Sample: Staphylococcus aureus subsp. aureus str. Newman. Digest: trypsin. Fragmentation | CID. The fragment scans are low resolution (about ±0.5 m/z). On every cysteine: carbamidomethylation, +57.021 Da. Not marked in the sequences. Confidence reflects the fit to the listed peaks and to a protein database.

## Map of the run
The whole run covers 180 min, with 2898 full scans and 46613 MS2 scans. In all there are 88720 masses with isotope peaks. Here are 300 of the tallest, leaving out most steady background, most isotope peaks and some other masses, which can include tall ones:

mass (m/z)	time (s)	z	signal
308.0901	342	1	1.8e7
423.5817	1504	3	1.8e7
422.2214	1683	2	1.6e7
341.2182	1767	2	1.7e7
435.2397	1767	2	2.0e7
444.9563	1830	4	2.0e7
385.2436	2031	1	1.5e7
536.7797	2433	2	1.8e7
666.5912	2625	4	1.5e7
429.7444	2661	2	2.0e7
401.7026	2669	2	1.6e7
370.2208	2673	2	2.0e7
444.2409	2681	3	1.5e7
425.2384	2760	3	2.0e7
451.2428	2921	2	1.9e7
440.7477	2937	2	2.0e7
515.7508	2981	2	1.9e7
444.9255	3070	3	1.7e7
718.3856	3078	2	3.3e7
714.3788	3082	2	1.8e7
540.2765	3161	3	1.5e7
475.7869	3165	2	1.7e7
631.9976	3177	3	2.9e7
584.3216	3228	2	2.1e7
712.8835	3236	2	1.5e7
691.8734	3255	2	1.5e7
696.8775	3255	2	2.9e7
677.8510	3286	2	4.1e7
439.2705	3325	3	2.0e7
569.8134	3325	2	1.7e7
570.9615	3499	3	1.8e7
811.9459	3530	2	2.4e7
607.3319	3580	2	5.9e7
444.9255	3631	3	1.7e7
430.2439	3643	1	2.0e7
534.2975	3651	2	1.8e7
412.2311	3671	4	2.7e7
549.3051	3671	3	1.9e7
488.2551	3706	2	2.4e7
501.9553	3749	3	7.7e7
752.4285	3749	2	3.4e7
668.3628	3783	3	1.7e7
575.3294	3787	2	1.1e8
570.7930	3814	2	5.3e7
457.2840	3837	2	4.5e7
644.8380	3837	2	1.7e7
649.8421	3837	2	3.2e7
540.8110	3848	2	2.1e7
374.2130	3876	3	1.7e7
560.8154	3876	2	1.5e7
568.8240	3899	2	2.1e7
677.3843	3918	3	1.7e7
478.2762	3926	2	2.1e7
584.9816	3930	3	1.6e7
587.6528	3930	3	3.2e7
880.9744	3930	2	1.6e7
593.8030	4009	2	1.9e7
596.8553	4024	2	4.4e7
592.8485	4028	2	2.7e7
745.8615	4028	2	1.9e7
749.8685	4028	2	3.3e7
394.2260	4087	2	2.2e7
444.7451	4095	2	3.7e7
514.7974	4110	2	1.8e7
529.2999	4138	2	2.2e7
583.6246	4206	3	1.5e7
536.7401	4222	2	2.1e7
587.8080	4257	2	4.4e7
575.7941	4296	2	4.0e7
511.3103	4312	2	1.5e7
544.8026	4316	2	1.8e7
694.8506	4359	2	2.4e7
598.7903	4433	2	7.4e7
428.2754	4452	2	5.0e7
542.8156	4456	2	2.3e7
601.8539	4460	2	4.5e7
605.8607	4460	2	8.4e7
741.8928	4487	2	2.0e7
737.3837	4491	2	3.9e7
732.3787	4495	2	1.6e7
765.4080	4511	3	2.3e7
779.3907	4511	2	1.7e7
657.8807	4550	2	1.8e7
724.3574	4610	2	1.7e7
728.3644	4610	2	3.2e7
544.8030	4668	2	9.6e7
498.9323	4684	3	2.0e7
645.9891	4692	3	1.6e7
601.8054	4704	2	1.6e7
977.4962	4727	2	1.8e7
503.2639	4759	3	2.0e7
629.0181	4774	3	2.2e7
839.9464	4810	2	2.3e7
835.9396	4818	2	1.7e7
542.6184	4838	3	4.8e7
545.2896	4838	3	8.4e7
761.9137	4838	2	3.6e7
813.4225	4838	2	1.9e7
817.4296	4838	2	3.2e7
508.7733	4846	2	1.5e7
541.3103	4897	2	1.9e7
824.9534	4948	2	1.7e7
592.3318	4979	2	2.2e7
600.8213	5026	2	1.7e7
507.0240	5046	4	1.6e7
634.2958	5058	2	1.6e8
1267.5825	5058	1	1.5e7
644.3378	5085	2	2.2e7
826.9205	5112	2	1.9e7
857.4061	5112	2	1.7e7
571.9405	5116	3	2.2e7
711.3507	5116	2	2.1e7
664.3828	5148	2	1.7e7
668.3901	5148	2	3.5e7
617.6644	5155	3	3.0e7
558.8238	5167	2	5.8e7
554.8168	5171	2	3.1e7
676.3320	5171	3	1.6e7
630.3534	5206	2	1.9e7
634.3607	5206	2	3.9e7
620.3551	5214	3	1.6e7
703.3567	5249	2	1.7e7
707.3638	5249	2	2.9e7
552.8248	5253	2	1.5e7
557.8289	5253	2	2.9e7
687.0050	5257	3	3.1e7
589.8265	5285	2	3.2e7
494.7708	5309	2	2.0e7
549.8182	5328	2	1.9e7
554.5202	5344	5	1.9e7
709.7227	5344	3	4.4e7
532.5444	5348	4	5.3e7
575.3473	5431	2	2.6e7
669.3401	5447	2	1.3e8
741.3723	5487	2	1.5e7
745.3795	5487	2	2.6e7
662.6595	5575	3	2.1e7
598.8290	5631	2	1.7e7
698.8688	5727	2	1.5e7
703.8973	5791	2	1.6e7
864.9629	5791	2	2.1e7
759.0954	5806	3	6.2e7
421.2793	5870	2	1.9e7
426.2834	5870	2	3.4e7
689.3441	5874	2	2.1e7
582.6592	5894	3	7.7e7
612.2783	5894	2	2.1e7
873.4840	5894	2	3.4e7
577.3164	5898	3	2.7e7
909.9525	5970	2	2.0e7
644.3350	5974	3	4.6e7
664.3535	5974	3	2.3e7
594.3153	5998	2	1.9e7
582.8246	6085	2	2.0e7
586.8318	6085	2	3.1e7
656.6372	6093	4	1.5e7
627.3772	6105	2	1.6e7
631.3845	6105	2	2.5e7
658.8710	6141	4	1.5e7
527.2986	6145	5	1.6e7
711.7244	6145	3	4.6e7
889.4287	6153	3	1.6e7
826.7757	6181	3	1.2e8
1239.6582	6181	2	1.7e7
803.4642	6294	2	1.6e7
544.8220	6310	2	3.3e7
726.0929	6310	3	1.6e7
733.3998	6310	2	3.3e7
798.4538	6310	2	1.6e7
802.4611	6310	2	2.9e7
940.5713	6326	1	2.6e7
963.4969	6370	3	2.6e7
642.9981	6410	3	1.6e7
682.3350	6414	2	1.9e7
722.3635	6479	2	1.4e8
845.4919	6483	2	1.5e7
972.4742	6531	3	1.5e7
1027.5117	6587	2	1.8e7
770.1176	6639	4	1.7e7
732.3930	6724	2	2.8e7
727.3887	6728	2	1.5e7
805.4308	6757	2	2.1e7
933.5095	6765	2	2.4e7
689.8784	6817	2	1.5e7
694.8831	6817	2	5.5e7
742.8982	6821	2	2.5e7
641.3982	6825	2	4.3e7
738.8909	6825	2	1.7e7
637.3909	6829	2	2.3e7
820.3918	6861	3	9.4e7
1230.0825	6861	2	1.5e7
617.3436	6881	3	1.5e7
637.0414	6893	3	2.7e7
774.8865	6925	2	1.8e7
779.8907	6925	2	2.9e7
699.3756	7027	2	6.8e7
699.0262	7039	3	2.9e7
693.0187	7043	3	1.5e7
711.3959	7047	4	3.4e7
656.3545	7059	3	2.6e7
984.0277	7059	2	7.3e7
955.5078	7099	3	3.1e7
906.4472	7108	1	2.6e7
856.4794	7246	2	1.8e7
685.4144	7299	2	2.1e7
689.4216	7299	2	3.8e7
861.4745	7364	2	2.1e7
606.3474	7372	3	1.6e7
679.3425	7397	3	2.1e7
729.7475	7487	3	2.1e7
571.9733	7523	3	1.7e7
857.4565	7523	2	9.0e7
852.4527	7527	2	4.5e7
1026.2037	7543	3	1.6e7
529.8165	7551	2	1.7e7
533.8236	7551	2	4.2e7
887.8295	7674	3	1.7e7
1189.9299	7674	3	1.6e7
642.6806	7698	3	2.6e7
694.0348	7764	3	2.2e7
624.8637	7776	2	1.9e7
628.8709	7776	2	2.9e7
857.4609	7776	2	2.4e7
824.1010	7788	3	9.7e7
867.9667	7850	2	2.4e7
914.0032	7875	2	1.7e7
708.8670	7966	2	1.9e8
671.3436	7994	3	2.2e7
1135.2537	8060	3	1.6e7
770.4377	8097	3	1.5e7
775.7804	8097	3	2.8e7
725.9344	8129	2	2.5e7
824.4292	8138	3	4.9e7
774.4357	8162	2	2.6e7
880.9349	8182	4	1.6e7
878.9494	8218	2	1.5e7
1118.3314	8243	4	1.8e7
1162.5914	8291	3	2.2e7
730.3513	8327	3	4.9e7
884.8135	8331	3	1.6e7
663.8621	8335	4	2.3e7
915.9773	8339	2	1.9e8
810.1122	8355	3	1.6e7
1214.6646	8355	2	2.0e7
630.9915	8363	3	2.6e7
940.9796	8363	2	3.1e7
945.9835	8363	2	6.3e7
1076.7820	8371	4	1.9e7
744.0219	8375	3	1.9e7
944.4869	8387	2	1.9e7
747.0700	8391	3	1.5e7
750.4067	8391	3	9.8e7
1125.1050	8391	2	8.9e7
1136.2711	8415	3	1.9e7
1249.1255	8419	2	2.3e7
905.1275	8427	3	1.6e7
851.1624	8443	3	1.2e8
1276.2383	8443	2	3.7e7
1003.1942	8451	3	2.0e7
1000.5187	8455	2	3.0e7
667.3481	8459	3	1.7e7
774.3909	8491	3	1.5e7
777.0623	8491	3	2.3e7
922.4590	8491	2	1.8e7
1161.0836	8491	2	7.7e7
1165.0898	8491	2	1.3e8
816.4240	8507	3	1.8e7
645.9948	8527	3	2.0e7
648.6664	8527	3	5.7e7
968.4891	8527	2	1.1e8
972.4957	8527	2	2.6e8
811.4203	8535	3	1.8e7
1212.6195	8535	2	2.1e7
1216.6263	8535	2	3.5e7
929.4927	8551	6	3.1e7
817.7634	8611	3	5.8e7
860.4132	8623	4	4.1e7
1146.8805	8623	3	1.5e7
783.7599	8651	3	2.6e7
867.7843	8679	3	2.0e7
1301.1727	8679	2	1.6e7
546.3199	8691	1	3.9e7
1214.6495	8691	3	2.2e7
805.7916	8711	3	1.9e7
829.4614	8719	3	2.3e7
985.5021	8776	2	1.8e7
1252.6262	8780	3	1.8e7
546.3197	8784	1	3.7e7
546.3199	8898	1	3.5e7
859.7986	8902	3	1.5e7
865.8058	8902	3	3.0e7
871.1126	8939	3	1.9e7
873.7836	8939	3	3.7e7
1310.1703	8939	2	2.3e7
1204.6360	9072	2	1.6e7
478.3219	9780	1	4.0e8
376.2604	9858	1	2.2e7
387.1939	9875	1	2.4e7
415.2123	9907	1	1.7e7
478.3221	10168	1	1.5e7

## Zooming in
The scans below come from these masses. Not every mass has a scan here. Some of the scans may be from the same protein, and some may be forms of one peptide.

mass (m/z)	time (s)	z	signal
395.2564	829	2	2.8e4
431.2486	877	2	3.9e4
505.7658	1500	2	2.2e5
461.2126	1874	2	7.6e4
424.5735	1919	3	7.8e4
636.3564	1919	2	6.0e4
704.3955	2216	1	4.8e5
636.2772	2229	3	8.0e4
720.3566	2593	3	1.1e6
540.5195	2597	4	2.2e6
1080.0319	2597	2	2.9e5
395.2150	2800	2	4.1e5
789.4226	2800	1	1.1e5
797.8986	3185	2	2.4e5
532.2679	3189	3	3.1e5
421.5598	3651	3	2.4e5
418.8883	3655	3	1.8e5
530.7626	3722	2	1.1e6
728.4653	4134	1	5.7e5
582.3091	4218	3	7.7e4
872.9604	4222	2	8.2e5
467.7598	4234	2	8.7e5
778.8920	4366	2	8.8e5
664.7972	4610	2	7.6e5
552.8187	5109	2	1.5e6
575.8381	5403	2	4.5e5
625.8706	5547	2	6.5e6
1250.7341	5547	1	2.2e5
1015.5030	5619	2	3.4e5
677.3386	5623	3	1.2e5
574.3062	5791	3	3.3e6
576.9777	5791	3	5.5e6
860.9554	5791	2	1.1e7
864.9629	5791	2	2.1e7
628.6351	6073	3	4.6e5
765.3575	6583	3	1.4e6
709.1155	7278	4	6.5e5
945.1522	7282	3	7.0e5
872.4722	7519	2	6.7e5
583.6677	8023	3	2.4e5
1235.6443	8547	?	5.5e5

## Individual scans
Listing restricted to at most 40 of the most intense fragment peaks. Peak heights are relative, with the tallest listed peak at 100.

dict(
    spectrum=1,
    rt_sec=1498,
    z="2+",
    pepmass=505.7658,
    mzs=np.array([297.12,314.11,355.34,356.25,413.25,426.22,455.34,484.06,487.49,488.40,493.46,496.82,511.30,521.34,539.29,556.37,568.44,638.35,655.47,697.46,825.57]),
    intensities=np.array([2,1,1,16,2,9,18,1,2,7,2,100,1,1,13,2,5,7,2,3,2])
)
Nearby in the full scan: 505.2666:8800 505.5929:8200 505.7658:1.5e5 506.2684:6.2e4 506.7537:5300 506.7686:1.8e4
Leading candidate: QGQEIVGNR(+10), near certain
From: Protein RecA (recA, A6QGI4)
Assigned peaks: 356.25 is y3, 455.34 is y4, 568.44 is y5, 697.46 is y6, 556.37 is b5, 655.47 is b6, 297.12 is b3-NH3, 426.22 is b4-NH3, 539.29 is b5-NH3, 638.35 is b6-NH3, 496.82 is precursor-H2O^2

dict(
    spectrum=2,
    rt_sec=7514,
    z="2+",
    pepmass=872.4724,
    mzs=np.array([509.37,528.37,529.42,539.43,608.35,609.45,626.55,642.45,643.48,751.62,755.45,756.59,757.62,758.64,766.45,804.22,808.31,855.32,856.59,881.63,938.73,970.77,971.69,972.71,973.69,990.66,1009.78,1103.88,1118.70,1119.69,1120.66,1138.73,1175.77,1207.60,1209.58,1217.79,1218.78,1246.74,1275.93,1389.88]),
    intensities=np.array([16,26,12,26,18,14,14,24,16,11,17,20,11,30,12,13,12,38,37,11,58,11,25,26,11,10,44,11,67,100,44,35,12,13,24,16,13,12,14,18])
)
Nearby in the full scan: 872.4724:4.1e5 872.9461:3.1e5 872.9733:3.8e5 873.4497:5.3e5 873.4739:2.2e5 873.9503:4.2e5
Leading candidate: ELINGVFTDINPYIK(+8), near certain
From: ATP synthase subunit delta (atpH, A6QIV0)
Assigned peaks: 528.37 is y4, 642.45 is y5, 971.69 is y8, 1118.70 is y9, 1217.79 is y10, 751.62 is y13^2, 808.31 is y14^2, 626.55 is b6, 509.37 is b5-H2O, 608.35 is b6-H2O, 856.59 is b8-H2O, 755.45 is y6 or b7-H2O, 529.42 is y4 M+1, 1218.78 is y10 M+1

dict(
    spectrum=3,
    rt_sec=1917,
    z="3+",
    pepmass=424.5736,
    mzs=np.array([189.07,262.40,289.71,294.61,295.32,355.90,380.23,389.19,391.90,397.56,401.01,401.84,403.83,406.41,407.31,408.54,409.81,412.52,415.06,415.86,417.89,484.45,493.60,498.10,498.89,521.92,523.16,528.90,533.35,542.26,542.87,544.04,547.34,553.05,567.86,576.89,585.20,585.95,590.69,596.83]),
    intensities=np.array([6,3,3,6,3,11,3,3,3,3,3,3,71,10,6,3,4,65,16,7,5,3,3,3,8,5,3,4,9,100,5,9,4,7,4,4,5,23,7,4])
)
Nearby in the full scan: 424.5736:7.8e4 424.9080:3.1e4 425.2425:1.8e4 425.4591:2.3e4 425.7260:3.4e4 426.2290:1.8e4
Leading candidate: TSSTLIAYNK(+8)R(+10), very likely
From: Sucrose-6-phosphate hydrolase (scrB, A0A0H3K9M9)
Assigned peaks: 498.89 is y8^2, 542.26 is y9^2, 585.95 is y10^2, 189.07 is b2, 533.35 is y9-H2O^2

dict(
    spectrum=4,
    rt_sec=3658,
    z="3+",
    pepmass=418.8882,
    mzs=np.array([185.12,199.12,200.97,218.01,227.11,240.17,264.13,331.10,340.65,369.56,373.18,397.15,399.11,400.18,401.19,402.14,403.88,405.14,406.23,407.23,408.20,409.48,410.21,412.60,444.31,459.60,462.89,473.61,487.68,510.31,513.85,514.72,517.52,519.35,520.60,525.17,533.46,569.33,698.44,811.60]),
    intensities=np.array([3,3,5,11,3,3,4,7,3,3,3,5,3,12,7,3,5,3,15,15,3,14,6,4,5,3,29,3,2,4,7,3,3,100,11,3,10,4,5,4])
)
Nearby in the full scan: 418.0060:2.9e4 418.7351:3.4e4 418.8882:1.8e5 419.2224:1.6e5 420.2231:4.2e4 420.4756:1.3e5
Leading candidate: GCLLIEGDHLK, near certain
From: Uncharacterized protein (NWMN_1736, A0A0H3K974)
Assigned peaks: 569.33 is y5, 698.44 is y6, 811.60 is y7, 406.23 is y7^2, 462.89 is y8^2, 519.35 is y9^2, 400.18 is y10^3, 218.01 is b2, 331.10 is b3, 444.31 is b4

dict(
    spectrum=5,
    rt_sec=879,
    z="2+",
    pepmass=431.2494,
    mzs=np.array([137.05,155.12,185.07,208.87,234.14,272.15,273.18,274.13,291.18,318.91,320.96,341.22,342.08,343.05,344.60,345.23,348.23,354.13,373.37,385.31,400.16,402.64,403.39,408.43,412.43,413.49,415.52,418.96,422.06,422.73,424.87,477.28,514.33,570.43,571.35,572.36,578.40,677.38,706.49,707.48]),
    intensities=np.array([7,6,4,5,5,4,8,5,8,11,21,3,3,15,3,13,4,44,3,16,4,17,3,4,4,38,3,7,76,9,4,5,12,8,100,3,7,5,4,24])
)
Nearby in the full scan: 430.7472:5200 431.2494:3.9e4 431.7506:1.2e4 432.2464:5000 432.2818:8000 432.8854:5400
Leading candidate: GPK(+8)GELSR(+10), near certain
From: Large ribosomal subunit protein uL6 (rplF, A6QJ77)
Assigned peaks: 185.07 is y1, 272.15 is y2, 385.31 is y3, 514.33 is y4, 571.35 is y5, 707.48 is y6, 354.13 is y6^2, 402.64 is y7^2, 155.12 is b2, 291.18 is b3, 348.23 is b4, 477.28 is b5, 677.38 is b7, 345.23 is y6-H2O^2, 137.05 is b2-H2O, 273.18 is b3-H2O, 422.06 is precursor-H2O^2

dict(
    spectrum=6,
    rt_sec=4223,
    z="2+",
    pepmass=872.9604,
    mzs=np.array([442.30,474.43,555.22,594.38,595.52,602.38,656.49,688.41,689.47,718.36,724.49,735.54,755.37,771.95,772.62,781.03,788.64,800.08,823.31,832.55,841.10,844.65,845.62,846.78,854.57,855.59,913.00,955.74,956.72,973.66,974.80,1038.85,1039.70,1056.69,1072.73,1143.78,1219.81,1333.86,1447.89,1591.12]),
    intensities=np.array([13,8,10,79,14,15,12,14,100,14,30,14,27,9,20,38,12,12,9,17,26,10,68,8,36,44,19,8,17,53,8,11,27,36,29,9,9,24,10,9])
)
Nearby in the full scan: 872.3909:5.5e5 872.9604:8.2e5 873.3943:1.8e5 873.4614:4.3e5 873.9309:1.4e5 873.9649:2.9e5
Leading candidate: ALLNNM(ox)VQGVSQGYVK(+8), near certain
From: Large ribosomal subunit protein uL6 (rplF, A6QJ77)
Assigned peaks: 474.43 is y4, 602.38 is y5, 689.47 is y6, 788.64 is y7, 845.62 is y8, 973.66 is y9, 1072.73 is y10, 1219.81 is y11, 1333.86 is y12, 1447.89 is y13, 724.49 is y13^2, 781.03 is y14^2, 772.62 is b7, 1056.69 is b10, 1143.78 is b11, 956.72 is y9-NH3, 656.49 is b6-NH3, 755.37 is b7-NH3, 1039.70 is b10-NH3, 846.78 is y8 M+1, 974.80 is y9 M+1

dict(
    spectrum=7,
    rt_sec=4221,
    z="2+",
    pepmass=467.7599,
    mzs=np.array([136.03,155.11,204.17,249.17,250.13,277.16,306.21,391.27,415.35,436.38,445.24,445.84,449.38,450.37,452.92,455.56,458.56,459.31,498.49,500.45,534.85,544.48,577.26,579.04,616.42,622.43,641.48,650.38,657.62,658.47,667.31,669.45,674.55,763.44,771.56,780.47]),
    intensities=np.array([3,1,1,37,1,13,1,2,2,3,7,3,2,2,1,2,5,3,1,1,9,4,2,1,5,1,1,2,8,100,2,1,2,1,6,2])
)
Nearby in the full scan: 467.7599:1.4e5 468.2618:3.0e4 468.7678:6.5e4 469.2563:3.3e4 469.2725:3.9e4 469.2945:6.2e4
Leading candidate: YINEFLK(+8), very likely; YLNEFLK(+8), long shot
Mass alone cannot separate the I and L versions.
From: Oligopeptidase F (NWMN_0870, A0A0H3KBV6)
Assigned peaks under the best match: 415.35 is y3, 544.48 is y4, 658.47 is y5, 771.56 is y6, 277.16 is b2, 780.47 is b6, 249.17 is a2

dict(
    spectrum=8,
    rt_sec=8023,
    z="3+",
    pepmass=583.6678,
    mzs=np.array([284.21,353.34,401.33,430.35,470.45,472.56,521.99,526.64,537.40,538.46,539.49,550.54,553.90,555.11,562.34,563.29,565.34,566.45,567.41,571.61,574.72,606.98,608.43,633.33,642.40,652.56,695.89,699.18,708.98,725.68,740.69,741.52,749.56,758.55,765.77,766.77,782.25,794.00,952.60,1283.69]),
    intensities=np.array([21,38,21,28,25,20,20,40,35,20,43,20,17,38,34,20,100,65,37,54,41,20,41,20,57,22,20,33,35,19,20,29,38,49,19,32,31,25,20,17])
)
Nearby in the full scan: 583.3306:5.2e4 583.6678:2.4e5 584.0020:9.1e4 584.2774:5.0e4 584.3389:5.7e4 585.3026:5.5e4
Leading candidate: SGAVDIVVVDSVAALTPK(+8), very likely
From: Protein RecA (recA, A6QGI4)
Assigned peaks: 353.34 is y3, 537.40 is y5, 608.43 is y6, 430.35 is b5, 741.52 is b8, 521.99 is b11^2, 571.61 is b12^2, 606.98 is b13^2, 1283.69 is b14, 699.18 is b15^2, 749.56 is b16^2, 794.00 is y16-H2O^2, 562.34 is b12-H2O^2, 633.33 is b14-H2O^2, 740.69 is b16-H2O^2, 642.40 is b7 or b14^2

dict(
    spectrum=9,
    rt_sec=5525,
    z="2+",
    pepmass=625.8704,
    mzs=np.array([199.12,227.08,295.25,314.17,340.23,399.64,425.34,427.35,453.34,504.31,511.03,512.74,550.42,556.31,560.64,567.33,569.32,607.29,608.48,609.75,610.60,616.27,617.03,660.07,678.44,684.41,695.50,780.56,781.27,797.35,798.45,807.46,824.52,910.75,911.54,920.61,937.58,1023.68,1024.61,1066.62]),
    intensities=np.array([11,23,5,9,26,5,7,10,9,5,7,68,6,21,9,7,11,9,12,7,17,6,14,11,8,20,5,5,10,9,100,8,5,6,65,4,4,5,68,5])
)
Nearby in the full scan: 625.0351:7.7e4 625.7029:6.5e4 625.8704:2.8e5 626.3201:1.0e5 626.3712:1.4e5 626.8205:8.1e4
Leading candidate: LLLLNQELER(+10), near certain
From: Oligopeptidase F (NWMN_0870, A0A0H3KBV6)
Assigned peaks: 314.17 is y2, 427.35 is y3, 556.31 is y4, 684.41 is y5, 798.45 is y6, 399.64 is y6^2, 911.54 is y7, 1024.61 is y8, 512.74 is y8^2, 569.32 is y9^2, 227.08 is b2, 340.23 is b3, 453.34 is b4, 567.33 is b5, 695.50 is b6, 824.52 is b7, 937.58 is b8, 1066.62 is b9, 780.56 is y6-H2O, 550.42 is b5-NH3, 678.44 is b6-NH3, 807.46 is b7-NH3, 920.61 is b8-NH3, 199.12 is a2, 425.34 is a4, 617.03 is precursor-H2O^2

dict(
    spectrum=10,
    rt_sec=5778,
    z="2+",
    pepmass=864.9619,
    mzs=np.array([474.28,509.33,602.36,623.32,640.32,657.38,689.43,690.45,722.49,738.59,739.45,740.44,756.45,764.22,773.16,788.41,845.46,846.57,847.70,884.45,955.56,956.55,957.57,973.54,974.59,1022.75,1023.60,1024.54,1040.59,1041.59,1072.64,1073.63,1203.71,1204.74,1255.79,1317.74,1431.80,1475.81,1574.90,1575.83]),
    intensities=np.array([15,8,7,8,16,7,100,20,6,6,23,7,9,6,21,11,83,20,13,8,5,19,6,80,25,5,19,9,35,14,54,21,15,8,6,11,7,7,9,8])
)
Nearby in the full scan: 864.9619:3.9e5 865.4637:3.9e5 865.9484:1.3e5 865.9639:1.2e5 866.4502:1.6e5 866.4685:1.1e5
Compared with scan 6, this peptide measures about 16.00 Da lighter. Recurring here: scan 6's y4, y5, y6, y7, y8, y9 and y10. Moved by the same mass: that scan's b7 to 756.45, b10 to 1040.59, y11 to 1203.71, y12 to 1317.74, y13 to 1431.80.
Leading candidate: ALLNNMVQGVSQGYVK(+8), near certain
From: Large ribosomal subunit protein uL6 (rplF, A6QJ77)
Assigned peaks: 474.28 is y4, 602.36 is y5, 689.43 is y6, 788.41 is y7, 845.46 is y8, 973.54 is y9, 1072.64 is y10, 1203.71 is y11, 1317.74 is y12, 1431.80 is y13, 773.16 is y14^2, 657.38 is b6, 756.45 is b7, 884.45 is b8, 1040.59 is b10, 1255.79 is b12, 1475.81 is b14, 1574.90 is b15, 955.56 is y9-H2O, 956.55 is y9-NH3, 509.33 is b5-NH3, 640.32 is b6-NH3, 739.45 is b7-NH3, 1022.75 is b10-H2O, 1023.60 is b10-NH3, 690.45 is y6 M+1, 740.44 is b7-NH3 M+1, 846.57 is y8 M+1, 957.57 is y9-NH3 M+1, 974.59 is y9 M+1, 1024.54 is b10-NH3 M+1, 1041.59 is b10 M+1, 1073.63 is y10 M+1, 1204.74 is y11 M+1, 1575.83 is b15 M+1

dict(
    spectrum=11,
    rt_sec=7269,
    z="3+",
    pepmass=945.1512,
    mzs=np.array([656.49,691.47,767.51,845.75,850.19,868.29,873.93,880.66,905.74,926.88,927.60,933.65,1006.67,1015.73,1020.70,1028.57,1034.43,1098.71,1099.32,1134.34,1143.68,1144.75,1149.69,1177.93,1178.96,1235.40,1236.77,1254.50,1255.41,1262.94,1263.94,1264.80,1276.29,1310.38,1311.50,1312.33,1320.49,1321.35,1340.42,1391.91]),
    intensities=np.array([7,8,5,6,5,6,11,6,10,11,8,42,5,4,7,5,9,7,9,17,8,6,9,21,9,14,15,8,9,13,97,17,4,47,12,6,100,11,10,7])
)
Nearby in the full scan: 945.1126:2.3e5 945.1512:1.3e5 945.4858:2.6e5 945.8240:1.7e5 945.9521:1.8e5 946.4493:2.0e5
Leading candidate: GHIGDSAETLYNALELEDTLGTK(+8)LEK(+8), near certain
From: Oligopeptidase F (NWMN_0870, A0A0H3KBV6)
Assigned peaks: 691.47 is y6, 905.74 is y8, 1020.70 is y9, 1149.69 is y10, 1262.94 is y11, 1391.91 is y12, 845.75 is y15^2, 1034.43 is y18^2, 1098.71 is y19^2, 1134.34 is y20^2, 1177.93 is y21^2, 1235.40 is y22^2, 1263.94 is y23^2, 1320.49 is y24^2, 880.66 is y24^3, 767.51 is b8, 868.29 is b9, 1015.73 is b19^2, 1340.42 is b25^2, 1006.67 is b19-H2O^2

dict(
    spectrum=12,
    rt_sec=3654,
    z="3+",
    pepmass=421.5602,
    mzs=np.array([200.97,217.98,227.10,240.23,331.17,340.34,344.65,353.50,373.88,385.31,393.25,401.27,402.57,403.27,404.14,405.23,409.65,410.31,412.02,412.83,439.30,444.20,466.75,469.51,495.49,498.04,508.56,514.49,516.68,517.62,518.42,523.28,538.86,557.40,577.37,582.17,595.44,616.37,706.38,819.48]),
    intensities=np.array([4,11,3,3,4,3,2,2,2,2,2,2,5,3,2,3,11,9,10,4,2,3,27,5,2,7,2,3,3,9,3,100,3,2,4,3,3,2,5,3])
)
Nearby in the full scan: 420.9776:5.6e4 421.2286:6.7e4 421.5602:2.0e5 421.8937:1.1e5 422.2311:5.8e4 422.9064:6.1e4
Against scan 4, the neutral mass is about 8.02 Da heavier. The peaks in common include that scan's b2, b3 and b4. Moved by the same mass, divided by the ion's charge: that scan's y5 to 577.37, y6 to 706.38, y7 to 819.48, y7^2 to 410.31, y8^2 to 466.75.
Leading candidate: GCLLIEGDHLK(+8), near certain
From: Uncharacterized protein (NWMN_1736, A0A0H3K974)
Assigned peaks: 405.23 is y3, 577.37 is y5, 706.38 is y6, 819.48 is y7, 410.31 is y7^2, 466.75 is y8^2, 523.28 is y9^2, 217.98 is b2, 331.17 is b3, 444.20 is b4, 557.40 is b5

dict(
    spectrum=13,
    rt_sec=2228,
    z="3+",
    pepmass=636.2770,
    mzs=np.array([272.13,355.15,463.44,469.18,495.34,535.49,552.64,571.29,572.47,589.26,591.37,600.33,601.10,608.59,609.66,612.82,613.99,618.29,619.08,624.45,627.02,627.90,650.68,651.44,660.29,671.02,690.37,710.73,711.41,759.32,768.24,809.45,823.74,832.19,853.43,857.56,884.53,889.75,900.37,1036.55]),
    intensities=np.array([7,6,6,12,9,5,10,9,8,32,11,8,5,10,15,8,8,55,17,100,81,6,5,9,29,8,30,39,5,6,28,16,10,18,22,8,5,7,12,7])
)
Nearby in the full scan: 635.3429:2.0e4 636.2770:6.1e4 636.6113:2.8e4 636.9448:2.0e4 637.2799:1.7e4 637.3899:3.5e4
Leading candidate: QDQDTTNDK(+8)YTGMESR(+10), near certain
From: Oligopeptidase F (NWMN_0870, A0A0H3KBV6)
Assigned peaks: 272.13 is y2, 589.26 is y5, 690.37 is y6, 853.43 is y7, 495.34 is y8^2, 552.64 is y9^2, 710.73 is y12^2, 768.24 is y13^2, 889.75 is y15^2, 759.32 is y13-H2O^2, 355.15 is b3-NH3, 469.18 is b4-H2O, 900.37 is b8-H2O, 1036.55 is b9-H2O, 600.33 is b10-H2O^2, 809.45 is b14-H2O^2, 571.29 is y5-H2O or b5-NH3, 609.66 is b10^2 or y10^2

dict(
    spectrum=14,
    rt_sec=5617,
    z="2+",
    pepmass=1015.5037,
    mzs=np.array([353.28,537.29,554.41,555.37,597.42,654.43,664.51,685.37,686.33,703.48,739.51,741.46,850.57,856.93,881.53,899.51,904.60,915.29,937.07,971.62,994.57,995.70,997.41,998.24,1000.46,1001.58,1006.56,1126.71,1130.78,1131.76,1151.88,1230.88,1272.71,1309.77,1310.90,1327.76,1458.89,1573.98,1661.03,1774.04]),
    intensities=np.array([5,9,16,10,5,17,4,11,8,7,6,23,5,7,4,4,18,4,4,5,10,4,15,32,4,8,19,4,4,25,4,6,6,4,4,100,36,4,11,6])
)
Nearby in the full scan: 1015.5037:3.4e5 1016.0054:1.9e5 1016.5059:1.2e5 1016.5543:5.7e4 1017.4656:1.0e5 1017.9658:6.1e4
Leading candidate: QQLSDMPVINYSGNIQGR(+10), near certain
From: Uncharacterized protein (NWMN_1736, A0A0H3K974)
Assigned peaks: 597.42 is y5, 654.43 is y6, 741.46 is y7, 904.60 is y8, 1131.76 is y10, 1230.88 is y11, 1327.76 is y12, 664.51 is y12^2, 1458.89 is y13, 1573.98 is y14, 1774.04 is y16, 703.48 is b6, 899.51 is b8, 1126.71 is b10, 1000.46 is y9-H2O, 1001.58 is y9-NH3, 1309.77 is y12-H2O, 1310.90 is y12-NH3, 554.41 is b5-H2O, 685.37 is b6-H2O, 881.53 is b8-H2O, 994.57 is b9-H2O, 1272.71 is b11-NH3, 1661.03 is y15 or b15, 1006.56 is precursor-H2O^2

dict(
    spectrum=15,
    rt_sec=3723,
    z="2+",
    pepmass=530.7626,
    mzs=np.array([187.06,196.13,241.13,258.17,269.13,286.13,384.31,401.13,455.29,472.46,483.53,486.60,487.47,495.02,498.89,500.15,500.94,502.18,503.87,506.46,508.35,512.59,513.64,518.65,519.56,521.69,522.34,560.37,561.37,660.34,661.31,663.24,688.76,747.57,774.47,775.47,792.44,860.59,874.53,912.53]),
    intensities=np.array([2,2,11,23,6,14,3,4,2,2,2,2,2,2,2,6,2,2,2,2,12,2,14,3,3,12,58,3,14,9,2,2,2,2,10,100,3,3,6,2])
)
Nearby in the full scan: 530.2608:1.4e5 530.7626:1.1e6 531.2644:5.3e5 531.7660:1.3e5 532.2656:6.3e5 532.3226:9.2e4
Leading candidate: WVDVYENK(+8), near certain
From: Oligopeptidase F (NWMN_0870, A0A0H3KBV6)
Assigned peaks: 269.13 is y2, 561.37 is y4, 660.34 is y5, 775.47 is y6, 874.53 is y7, 286.13 is b2, 401.13 is b3, 500.15 is b4, 792.44 is b6, 774.47 is b6-H2O, 258.17 is a2, 521.69 is precursor-H2O^2, 661.31 is y5 M+1

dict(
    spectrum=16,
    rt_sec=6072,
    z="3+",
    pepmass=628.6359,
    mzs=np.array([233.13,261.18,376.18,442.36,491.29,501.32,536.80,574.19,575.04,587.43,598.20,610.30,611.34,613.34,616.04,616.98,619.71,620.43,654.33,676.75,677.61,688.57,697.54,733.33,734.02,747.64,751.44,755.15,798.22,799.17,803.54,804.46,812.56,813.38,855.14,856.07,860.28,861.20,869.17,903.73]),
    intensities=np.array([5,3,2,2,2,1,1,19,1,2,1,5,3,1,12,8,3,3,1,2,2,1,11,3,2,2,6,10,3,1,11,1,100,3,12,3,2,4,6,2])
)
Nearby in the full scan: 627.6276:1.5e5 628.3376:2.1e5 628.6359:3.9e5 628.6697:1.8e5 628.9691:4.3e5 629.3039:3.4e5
Leading candidate: FLDDYGTFDHTALVNR, near certain
From: Uncharacterized protein (NWMN_1736, A0A0H3K974)
Assigned peaks: 616.04 is y11^2, 697.54 is y12^2, 755.15 is y13^2, 812.56 is y14^2, 869.17 is y15^2, 261.18 is b2, 855.14 is b15^2, 803.54 is y14-H2O^2, 233.13 is a2

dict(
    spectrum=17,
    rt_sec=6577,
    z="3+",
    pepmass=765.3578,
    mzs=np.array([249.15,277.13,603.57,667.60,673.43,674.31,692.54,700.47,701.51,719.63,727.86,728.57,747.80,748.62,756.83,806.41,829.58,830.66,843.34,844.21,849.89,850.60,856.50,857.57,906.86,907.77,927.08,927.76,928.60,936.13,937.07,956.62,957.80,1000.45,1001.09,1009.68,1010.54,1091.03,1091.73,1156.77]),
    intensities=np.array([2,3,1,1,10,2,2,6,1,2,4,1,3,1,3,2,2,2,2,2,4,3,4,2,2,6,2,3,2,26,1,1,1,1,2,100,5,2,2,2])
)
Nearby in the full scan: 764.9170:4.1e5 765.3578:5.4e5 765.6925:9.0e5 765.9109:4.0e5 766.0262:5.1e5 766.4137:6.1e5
Leading candidate: LYFGDSVETDEDISK(+8)EWSR(+10), very likely
From: Oligopeptidase F (NWMN_0870, A0A0H3KBV6)
Assigned peaks: 756.83 is y12^2, 849.89 is y14^2, 907.77 is y15^2, 936.13 is y16^2, 1009.68 is y17^2, 673.43 is y17^3, 1091.03 is y18^2, 727.86 is y18^3, 277.13 is b2, 747.80 is y12-H2O^2, 927.08 is y16-H2O^2, 249.15 is a2

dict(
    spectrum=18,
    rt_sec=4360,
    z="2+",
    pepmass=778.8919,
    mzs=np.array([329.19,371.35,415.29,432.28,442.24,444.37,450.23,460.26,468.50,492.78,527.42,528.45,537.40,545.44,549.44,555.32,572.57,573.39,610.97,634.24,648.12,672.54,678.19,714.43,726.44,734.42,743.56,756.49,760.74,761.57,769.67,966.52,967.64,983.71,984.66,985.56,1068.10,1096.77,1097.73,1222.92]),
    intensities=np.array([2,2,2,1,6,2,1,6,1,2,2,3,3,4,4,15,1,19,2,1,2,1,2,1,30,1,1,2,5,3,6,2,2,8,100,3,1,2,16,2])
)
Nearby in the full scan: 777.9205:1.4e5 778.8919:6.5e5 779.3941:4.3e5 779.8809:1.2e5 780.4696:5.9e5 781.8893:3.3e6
Leading candidate: SDSGLLPTNVEGTTR(+10), near certain
From: Sucrose-6-phosphate hydrolase (scrB, A0A0H3K9M9)
Assigned peaks: 444.37 is y4, 984.66 is y9, 1097.73 is y10, 549.44 is y10^2, 460.26 is b5, 726.44 is y14-H2O^2, 442.24 is b5-H2O, 1096.77 is b11-NH3, 545.44 is a6, 555.32 is b6-H2O or y5-H2O, 573.39 is y5 or b6, 985.56 is y9 M+1

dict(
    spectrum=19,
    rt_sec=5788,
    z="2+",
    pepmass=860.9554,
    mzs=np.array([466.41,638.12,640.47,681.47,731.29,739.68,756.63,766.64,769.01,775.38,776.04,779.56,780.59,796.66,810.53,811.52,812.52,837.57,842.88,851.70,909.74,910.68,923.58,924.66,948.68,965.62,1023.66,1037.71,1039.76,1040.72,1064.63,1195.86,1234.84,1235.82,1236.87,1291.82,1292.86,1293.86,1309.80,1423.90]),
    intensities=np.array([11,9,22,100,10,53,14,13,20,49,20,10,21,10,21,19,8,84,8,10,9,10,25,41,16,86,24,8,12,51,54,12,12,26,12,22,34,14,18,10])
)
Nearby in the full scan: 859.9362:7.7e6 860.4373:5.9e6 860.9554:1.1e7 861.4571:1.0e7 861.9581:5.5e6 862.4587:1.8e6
Against scan 10, this peptide measures about 8.01 Da lighter. Recurring here: scan 10's b7 and b10. Moved by the same mass: that scan's y4 to 466.41, y6 to 681.47, y7 to 780.59, y8 to 837.57, y9 to 965.62.
Leading candidate: ALLNNMVQGVSQGYVK, near certain
From: Large ribosomal subunit protein uL6 (rplF, A6QJ77)
Assigned peaks: 466.41 is y4, 681.47 is y6, 780.59 is y7, 837.57 is y8, 965.62 is y9, 1064.63 is y10, 1195.86 is y11, 1309.80 is y12, 1423.90 is y13, 769.01 is y14^2, 756.63 is b7, 1040.72 is b10, 948.68 is y9-NH3, 1291.82 is y12-H2O, 640.47 is b6-NH3, 923.58 is b9-H2O, 1023.66 is b10-NH3

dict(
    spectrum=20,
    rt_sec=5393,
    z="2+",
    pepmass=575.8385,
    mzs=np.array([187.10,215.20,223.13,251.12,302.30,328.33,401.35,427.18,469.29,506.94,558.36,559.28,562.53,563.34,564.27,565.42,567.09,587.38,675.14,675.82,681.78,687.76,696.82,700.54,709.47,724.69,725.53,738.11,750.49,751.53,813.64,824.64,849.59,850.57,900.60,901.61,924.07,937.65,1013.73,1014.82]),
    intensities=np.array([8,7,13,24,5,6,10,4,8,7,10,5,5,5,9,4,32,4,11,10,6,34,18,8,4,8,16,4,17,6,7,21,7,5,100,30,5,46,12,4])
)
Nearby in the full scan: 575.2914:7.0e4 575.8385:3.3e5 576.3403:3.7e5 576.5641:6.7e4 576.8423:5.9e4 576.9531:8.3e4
Leading candidate: HISLIADVFK(+8), near certain
From: ATP synthase subunit delta (atpH, A6QIV0)
Assigned peaks: 302.30 is y2, 401.35 is y3, 587.38 is y5, 700.54 is y6, 813.64 is y7, 900.60 is y8, 1013.73 is y9, 251.12 is b2, 750.49 is b7, 849.59 is b8, 223.13 is a2, 567.09 is precursor-H2O^2, 751.53 is b7 M+1, 850.57 is b8 M+1, 901.61 is y8 M+1, 1014.82 is y9 M+1

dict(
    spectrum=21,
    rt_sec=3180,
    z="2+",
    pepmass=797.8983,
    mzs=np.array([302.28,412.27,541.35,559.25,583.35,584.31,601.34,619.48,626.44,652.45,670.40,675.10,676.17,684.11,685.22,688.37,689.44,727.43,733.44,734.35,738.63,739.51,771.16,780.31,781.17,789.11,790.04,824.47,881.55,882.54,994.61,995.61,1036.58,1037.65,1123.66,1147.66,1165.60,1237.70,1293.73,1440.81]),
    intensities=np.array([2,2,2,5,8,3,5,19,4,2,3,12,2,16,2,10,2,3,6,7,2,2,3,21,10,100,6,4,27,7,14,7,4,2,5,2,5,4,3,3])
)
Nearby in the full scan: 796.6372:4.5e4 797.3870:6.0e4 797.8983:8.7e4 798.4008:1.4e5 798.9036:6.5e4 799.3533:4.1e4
Leading candidate: EVENELGK(+8)EEQFK(+8), near certain
From: Oligopeptidase F (NWMN_0870, A0A0H3KBV6)
Assigned peaks: 302.28 is y2, 559.25 is y4, 688.37 is y5, 824.47 is y6, 881.55 is y7, 994.61 is y8, 1123.66 is y9, 1237.70 is y10, 619.48 is y10^2, 684.11 is y11^2, 733.44 is y12^2, 601.34 is b5, 1036.58 is b9, 1165.60 is b10, 1293.73 is b11, 1440.81 is b12, 412.27 is y3-H2O, 541.35 is y4-H2O, 670.40 is y5-H2O, 675.10 is y11-H2O^2, 1147.66 is b10-H2O, 789.11 is precursor-H2O^2, 689.44 is y5 M+1, 882.54 is y7 M+1, 995.61 is y8 M+1, 1037.65 is b9 M+1

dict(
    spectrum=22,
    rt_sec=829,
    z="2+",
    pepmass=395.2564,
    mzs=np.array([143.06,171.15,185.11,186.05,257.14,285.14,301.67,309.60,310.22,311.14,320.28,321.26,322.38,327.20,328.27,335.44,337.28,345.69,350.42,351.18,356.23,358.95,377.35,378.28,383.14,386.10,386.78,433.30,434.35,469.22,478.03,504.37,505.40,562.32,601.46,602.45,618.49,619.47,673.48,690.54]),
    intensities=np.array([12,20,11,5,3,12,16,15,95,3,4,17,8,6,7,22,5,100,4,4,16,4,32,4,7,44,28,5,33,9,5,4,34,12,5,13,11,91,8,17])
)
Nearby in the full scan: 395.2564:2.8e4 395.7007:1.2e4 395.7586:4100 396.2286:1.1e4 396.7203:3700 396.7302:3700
Leading candidate: VANAIK(+8)R(+10), near certain
From: Hit-family protein involved in cell-cycle regulation (NWMN_1729, A0A0H3K8Y9)
Assigned peaks: 185.11 is y1, 321.26 is y2, 434.35 is y3, 505.40 is y4, 619.47 is y5, 310.22 is y5^2, 690.54 is y6, 345.69 is y6^2, 171.15 is b2, 285.14 is b3, 356.23 is b4, 469.22 is b5, 601.46 is y5-H2O, 602.45 is y5-NH3, 673.48 is y6-NH3, 143.06 is a2, 257.14 is a3, 328.27 is a4, 386.10 is precursor-H2O^2

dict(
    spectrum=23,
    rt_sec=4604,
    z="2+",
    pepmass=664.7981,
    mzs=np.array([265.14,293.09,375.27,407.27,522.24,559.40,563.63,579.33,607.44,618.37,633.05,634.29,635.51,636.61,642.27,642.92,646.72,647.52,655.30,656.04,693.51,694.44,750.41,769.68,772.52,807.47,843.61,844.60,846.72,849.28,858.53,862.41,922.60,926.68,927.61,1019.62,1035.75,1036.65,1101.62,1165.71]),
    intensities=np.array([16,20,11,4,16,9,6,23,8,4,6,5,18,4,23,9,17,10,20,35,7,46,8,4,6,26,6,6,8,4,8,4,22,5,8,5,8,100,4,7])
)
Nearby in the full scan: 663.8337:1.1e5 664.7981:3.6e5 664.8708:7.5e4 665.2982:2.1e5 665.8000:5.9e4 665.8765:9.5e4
Leading candidate: YENDIDGFGYK(+8), near certain
From: Hit-family protein involved in cell-cycle regulation (NWMN_1729, A0A0H3K8Y9)
Assigned peaks: 375.27 is y3, 579.33 is y5, 694.44 is y6, 922.60 is y8, 1036.65 is y9, 1165.71 is y10, 293.09 is b2, 407.27 is b3, 635.51 is b5, 750.41 is b6, 1019.62 is y9-NH3, 618.37 is b5-NH3, 265.14 is a2, 607.44 is a5, 522.24 is b4 or y4, 807.47 is y7 or b7, 656.04 is precursor-H2O^2, 636.61 is b5 M+1

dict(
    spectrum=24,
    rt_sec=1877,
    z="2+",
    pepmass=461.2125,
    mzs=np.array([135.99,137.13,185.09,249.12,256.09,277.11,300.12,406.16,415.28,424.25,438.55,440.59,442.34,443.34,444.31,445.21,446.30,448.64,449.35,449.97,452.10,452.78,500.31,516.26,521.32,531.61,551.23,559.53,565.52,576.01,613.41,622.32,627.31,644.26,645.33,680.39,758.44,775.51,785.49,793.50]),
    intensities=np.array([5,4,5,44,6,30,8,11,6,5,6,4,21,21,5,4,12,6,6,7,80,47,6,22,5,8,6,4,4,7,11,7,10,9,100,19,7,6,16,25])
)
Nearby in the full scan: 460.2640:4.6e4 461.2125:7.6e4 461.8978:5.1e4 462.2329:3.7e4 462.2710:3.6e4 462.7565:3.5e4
Leading candidate: YLETDDR(+10), near certain
From: Oligopeptidase F (NWMN_0870, A0A0H3KBV6)
Assigned peaks: 185.09 is y1, 300.12 is y2, 415.28 is y3, 516.26 is y4, 645.33 is y5, 758.44 is y6, 277.11 is b2, 406.16 is b3, 622.32 is b5, 627.31 is y5-H2O, 249.12 is a2, 452.10 is precursor-H2O^2

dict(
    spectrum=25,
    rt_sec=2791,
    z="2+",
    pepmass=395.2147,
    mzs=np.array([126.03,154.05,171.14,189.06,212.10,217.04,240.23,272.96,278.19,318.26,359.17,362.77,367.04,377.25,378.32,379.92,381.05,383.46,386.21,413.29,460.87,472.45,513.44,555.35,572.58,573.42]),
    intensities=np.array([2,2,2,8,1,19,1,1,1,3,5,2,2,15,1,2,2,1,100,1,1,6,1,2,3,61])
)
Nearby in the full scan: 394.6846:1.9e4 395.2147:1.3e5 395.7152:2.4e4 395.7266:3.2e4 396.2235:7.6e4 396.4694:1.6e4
Leading candidate: SETIFGK(+8), near certain
From: Hit-family protein involved in cell-cycle regulation (NWMN_1729, A0A0H3K8Y9)
Assigned peaks: 359.17 is y3, 472.45 is y4, 573.42 is y5, 217.04 is b2, 318.26 is b3, 555.35 is y5-H2O, 189.06 is a2, 386.21 is precursor-H2O^2

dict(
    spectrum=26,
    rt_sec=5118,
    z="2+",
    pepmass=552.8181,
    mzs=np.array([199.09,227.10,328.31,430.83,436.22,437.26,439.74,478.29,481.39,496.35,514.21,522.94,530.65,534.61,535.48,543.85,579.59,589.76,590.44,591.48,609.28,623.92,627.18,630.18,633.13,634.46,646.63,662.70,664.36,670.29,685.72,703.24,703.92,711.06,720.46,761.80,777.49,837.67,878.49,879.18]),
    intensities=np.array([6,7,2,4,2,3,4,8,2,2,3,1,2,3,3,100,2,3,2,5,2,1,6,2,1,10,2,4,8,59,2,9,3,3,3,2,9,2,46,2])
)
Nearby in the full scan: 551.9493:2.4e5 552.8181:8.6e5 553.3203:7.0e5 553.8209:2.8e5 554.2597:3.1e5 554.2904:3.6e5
Leading candidate: ILTGEIPSFK, near certain
From: Hit-family protein involved in cell-cycle regulation (NWMN_1729, A0A0H3K8Y9)
Assigned peaks: 478.29 is y4, 591.48 is y5, 720.46 is y6, 777.49 is y7, 878.49 is y8, 439.74 is y8^2, 227.10 is b2, 328.31 is b3, 514.21 is b5, 703.24 is y6-NH3, 199.09 is a2, 543.85 is precursor-H2O^2

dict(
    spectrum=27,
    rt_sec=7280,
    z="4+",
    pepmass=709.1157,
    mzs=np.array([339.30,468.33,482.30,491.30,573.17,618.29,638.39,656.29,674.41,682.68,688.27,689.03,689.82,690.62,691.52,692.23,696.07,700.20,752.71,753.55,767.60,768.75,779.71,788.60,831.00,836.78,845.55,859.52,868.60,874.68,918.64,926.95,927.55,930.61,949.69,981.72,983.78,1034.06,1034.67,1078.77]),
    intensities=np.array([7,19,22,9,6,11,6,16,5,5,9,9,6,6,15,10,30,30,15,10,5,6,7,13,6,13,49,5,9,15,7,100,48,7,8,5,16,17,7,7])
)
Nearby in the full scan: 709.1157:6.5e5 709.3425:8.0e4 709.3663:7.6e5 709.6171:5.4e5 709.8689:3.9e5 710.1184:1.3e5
Same neutral mass as scan 11, at another charge and at about the same time. The peaks in common include that scan's b9, y6, y15^2 and y18^2.
Leading candidate: GHIGDSAETLYNALELEDTLGTK(+8)LEK(+8), very likely
From: Oligopeptidase F (NWMN_0870, A0A0H3KBV6)
Assigned peaks: 691.52 is y6, 752.71 is y13^2, 788.60 is y14^2, 845.55 is y15^2, 926.95 is y16^2, 983.78 is y17^2, 1034.06 is y18^2, 638.39 is b7, 868.60 is b9, 491.30 is b10^2, 674.41 is y6-NH3, 656.29 is y17^3 or b13-H2O^2

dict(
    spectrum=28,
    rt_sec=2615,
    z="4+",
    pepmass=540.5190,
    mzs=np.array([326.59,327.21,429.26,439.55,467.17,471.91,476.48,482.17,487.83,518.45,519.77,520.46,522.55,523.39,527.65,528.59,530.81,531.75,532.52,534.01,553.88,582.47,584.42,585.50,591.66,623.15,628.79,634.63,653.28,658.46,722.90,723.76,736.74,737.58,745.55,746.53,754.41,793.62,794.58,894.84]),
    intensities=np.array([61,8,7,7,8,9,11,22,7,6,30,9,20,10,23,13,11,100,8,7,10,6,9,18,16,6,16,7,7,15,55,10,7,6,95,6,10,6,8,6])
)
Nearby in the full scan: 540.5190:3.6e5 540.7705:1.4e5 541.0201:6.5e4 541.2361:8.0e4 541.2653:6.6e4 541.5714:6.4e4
Leading candidate: QEENTIEVVR(+10)PSDSK(+8)EDR(+10), near certain
From: Large ribosomal subunit protein uL6 (rplF, A6QJ77)
Assigned peaks: 429.26 is y3, 326.59 is y5^2, 658.46 is y11^2, 722.90 is y12^2, 553.88 is y14^3, 591.66 is y15^3, 754.41 is b13^2, 745.55 is b13-H2O^2, 476.48 is y8^2 or y12-H2O^3

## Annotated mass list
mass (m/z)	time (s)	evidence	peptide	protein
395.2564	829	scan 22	VANAIK(+8)R(+10)	Hit-family protein involved in cell-cycle regulation (A0A0H3K8Y9)
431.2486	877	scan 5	GPK(+8)GELSR(+10)	rplF
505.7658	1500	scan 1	QGQEIVGNR(+10)	recA
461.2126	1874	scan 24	YLETDDR(+10)	Oligopeptidase F (A0A0H3KBV6)
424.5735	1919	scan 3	TSSTLIAYNK(+8)R(+10)	scrB
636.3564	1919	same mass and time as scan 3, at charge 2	TSSTLIAYNK(+8)R(+10)	scrB
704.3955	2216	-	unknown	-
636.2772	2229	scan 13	QDQDTTNDK(+8)YTGMESR(+10)	Oligopeptidase F (A0A0H3KBV6)
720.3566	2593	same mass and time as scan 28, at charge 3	QEENTIEVVR(+10)PSDSK(+8)EDR(+10)	rplF
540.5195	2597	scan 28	QEENTIEVVR(+10)PSDSK(+8)EDR(+10)	rplF
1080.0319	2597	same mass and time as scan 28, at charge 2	QEENTIEVVR(+10)PSDSK(+8)EDR(+10)	rplF
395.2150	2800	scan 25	SETIFGK(+8)	Hit-family protein involved in cell-cycle regulation (A0A0H3K8Y9)
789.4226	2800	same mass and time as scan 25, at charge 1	SETIFGK(+8)	Hit-family protein involved in cell-cycle regulation (A0A0H3K8Y9)
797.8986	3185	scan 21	EVENELGK(+8)EEQFK(+8)	Oligopeptidase F (A0A0H3KBV6)
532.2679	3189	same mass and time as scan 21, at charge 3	EVENELGK(+8)EEQFK(+8)	Oligopeptidase F (A0A0H3KBV6)
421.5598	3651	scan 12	GCLLIEGDHLK(+8)	Uncharacterized protein (A0A0H3K974)
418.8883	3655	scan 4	GCLLIEGDHLK	Uncharacterized protein (A0A0H3K974)
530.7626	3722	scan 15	WVDVYENK(+8)	Oligopeptidase F (A0A0H3KBV6)
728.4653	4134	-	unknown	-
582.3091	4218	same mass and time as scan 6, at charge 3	ALLNNM(ox)VQGVSQGYVK(+8)	rplF
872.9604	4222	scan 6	ALLNNM(ox)VQGVSQGYVK(+8)	rplF
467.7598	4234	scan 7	YINEFLK(+8)	Oligopeptidase F (A0A0H3KBV6)
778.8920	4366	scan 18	SDSGLLPTNVEGTTR(+10)	scrB
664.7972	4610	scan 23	YENDIDGFGYK(+8)	Hit-family protein involved in cell-cycle regulation (A0A0H3K8Y9)
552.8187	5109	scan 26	ILTGEIPSFK	Hit-family protein involved in cell-cycle regulation (A0A0H3K8Y9)
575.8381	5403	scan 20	HISLIADVFK(+8)	atpH
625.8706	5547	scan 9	LLLLNQELER(+10)	Oligopeptidase F (A0A0H3KBV6)
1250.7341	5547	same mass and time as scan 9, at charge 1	LLLLNQELER(+10)	Oligopeptidase F (A0A0H3KBV6)
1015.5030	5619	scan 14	QQLSDMPVINYSGNIQGR(+10)	Uncharacterized protein (A0A0H3K974)
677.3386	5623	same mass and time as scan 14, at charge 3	QQLSDMPVINYSGNIQGR(+10)	Uncharacterized protein (A0A0H3K974)
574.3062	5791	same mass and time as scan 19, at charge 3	ALLNNMVQGVSQGYVK	rplF
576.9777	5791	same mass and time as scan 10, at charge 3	ALLNNMVQGVSQGYVK(+8)	rplF
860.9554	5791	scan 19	ALLNNMVQGVSQGYVK	rplF
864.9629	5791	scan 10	ALLNNMVQGVSQGYVK(+8)	rplF
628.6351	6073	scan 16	FLDDYGTFDHTALVNR	Uncharacterized protein (A0A0H3K974)
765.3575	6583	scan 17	LYFGDSVETDEDISK(+8)EWSR(+10)	Oligopeptidase F (A0A0H3KBV6)
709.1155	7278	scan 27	GHIGDSAETLYNALELEDTLGTK(+8)LEK(+8)	Oligopeptidase F (A0A0H3KBV6)
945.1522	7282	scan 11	GHIGDSAETLYNALELEDTLGTK(+8)LEK(+8)	Oligopeptidase F (A0A0H3KBV6)
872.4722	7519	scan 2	ELINGVFTDINPYIK(+8)	atpH
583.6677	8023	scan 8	SGAVDIVVVDSVAALTPK(+8)	recA
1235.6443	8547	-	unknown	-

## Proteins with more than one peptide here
- Scans 1 and 8: 2 peptides of Protein RecA (recA, A6QGI4). These scans cover residues 134-151 and 232-240 of its 347 residues.
- Scans 2 and 20: 2 peptides of ATP synthase subunit delta (atpH, A6QIV0). These scans cover residues 59-73 and 84-93 of its 179 residues.
- Scans 3 and 18: 2 peptides of Sucrose-6-phosphate hydrolase (scrB, A0A0H3K9M9). These scans cover residues 394-404 and 413-427 of its 494 residues.
- Scans 4, 12, 14 and 16: 3 peptides of Uncharacterized protein (NWMN_1736, A0A0H3K974). These scans cover residues 201-218, 227-237 and 367-382 of its 398 residues.
- Scans 5, 6, 10, 19 and 28: 3 peptides of Large ribosomal subunit protein uL6 (rplF, A6QJ77). These scans cover residues 28-35, 45-62 and 70-85 of its 178 residues.
- Scans 7, 9, 11, 13, 15, 17, 21, 24 and 27: 8 peptides of Oligopeptidase F (NWMN_0870, A0A0H3KBV6). These scans cover residues 37-75, 84-99, 207-213, 351-358, 444-453, 496-514 and 552-558 of its 602 residues.
- Scans 22, 23, 25 and 26: 4 peptides of Hit-family protein involved in cell-cycle regulation (NWMN_1729, A0A0H3K8Y9). These scans cover residues 2-18, 68-74 and 106-116 of its 140 residues.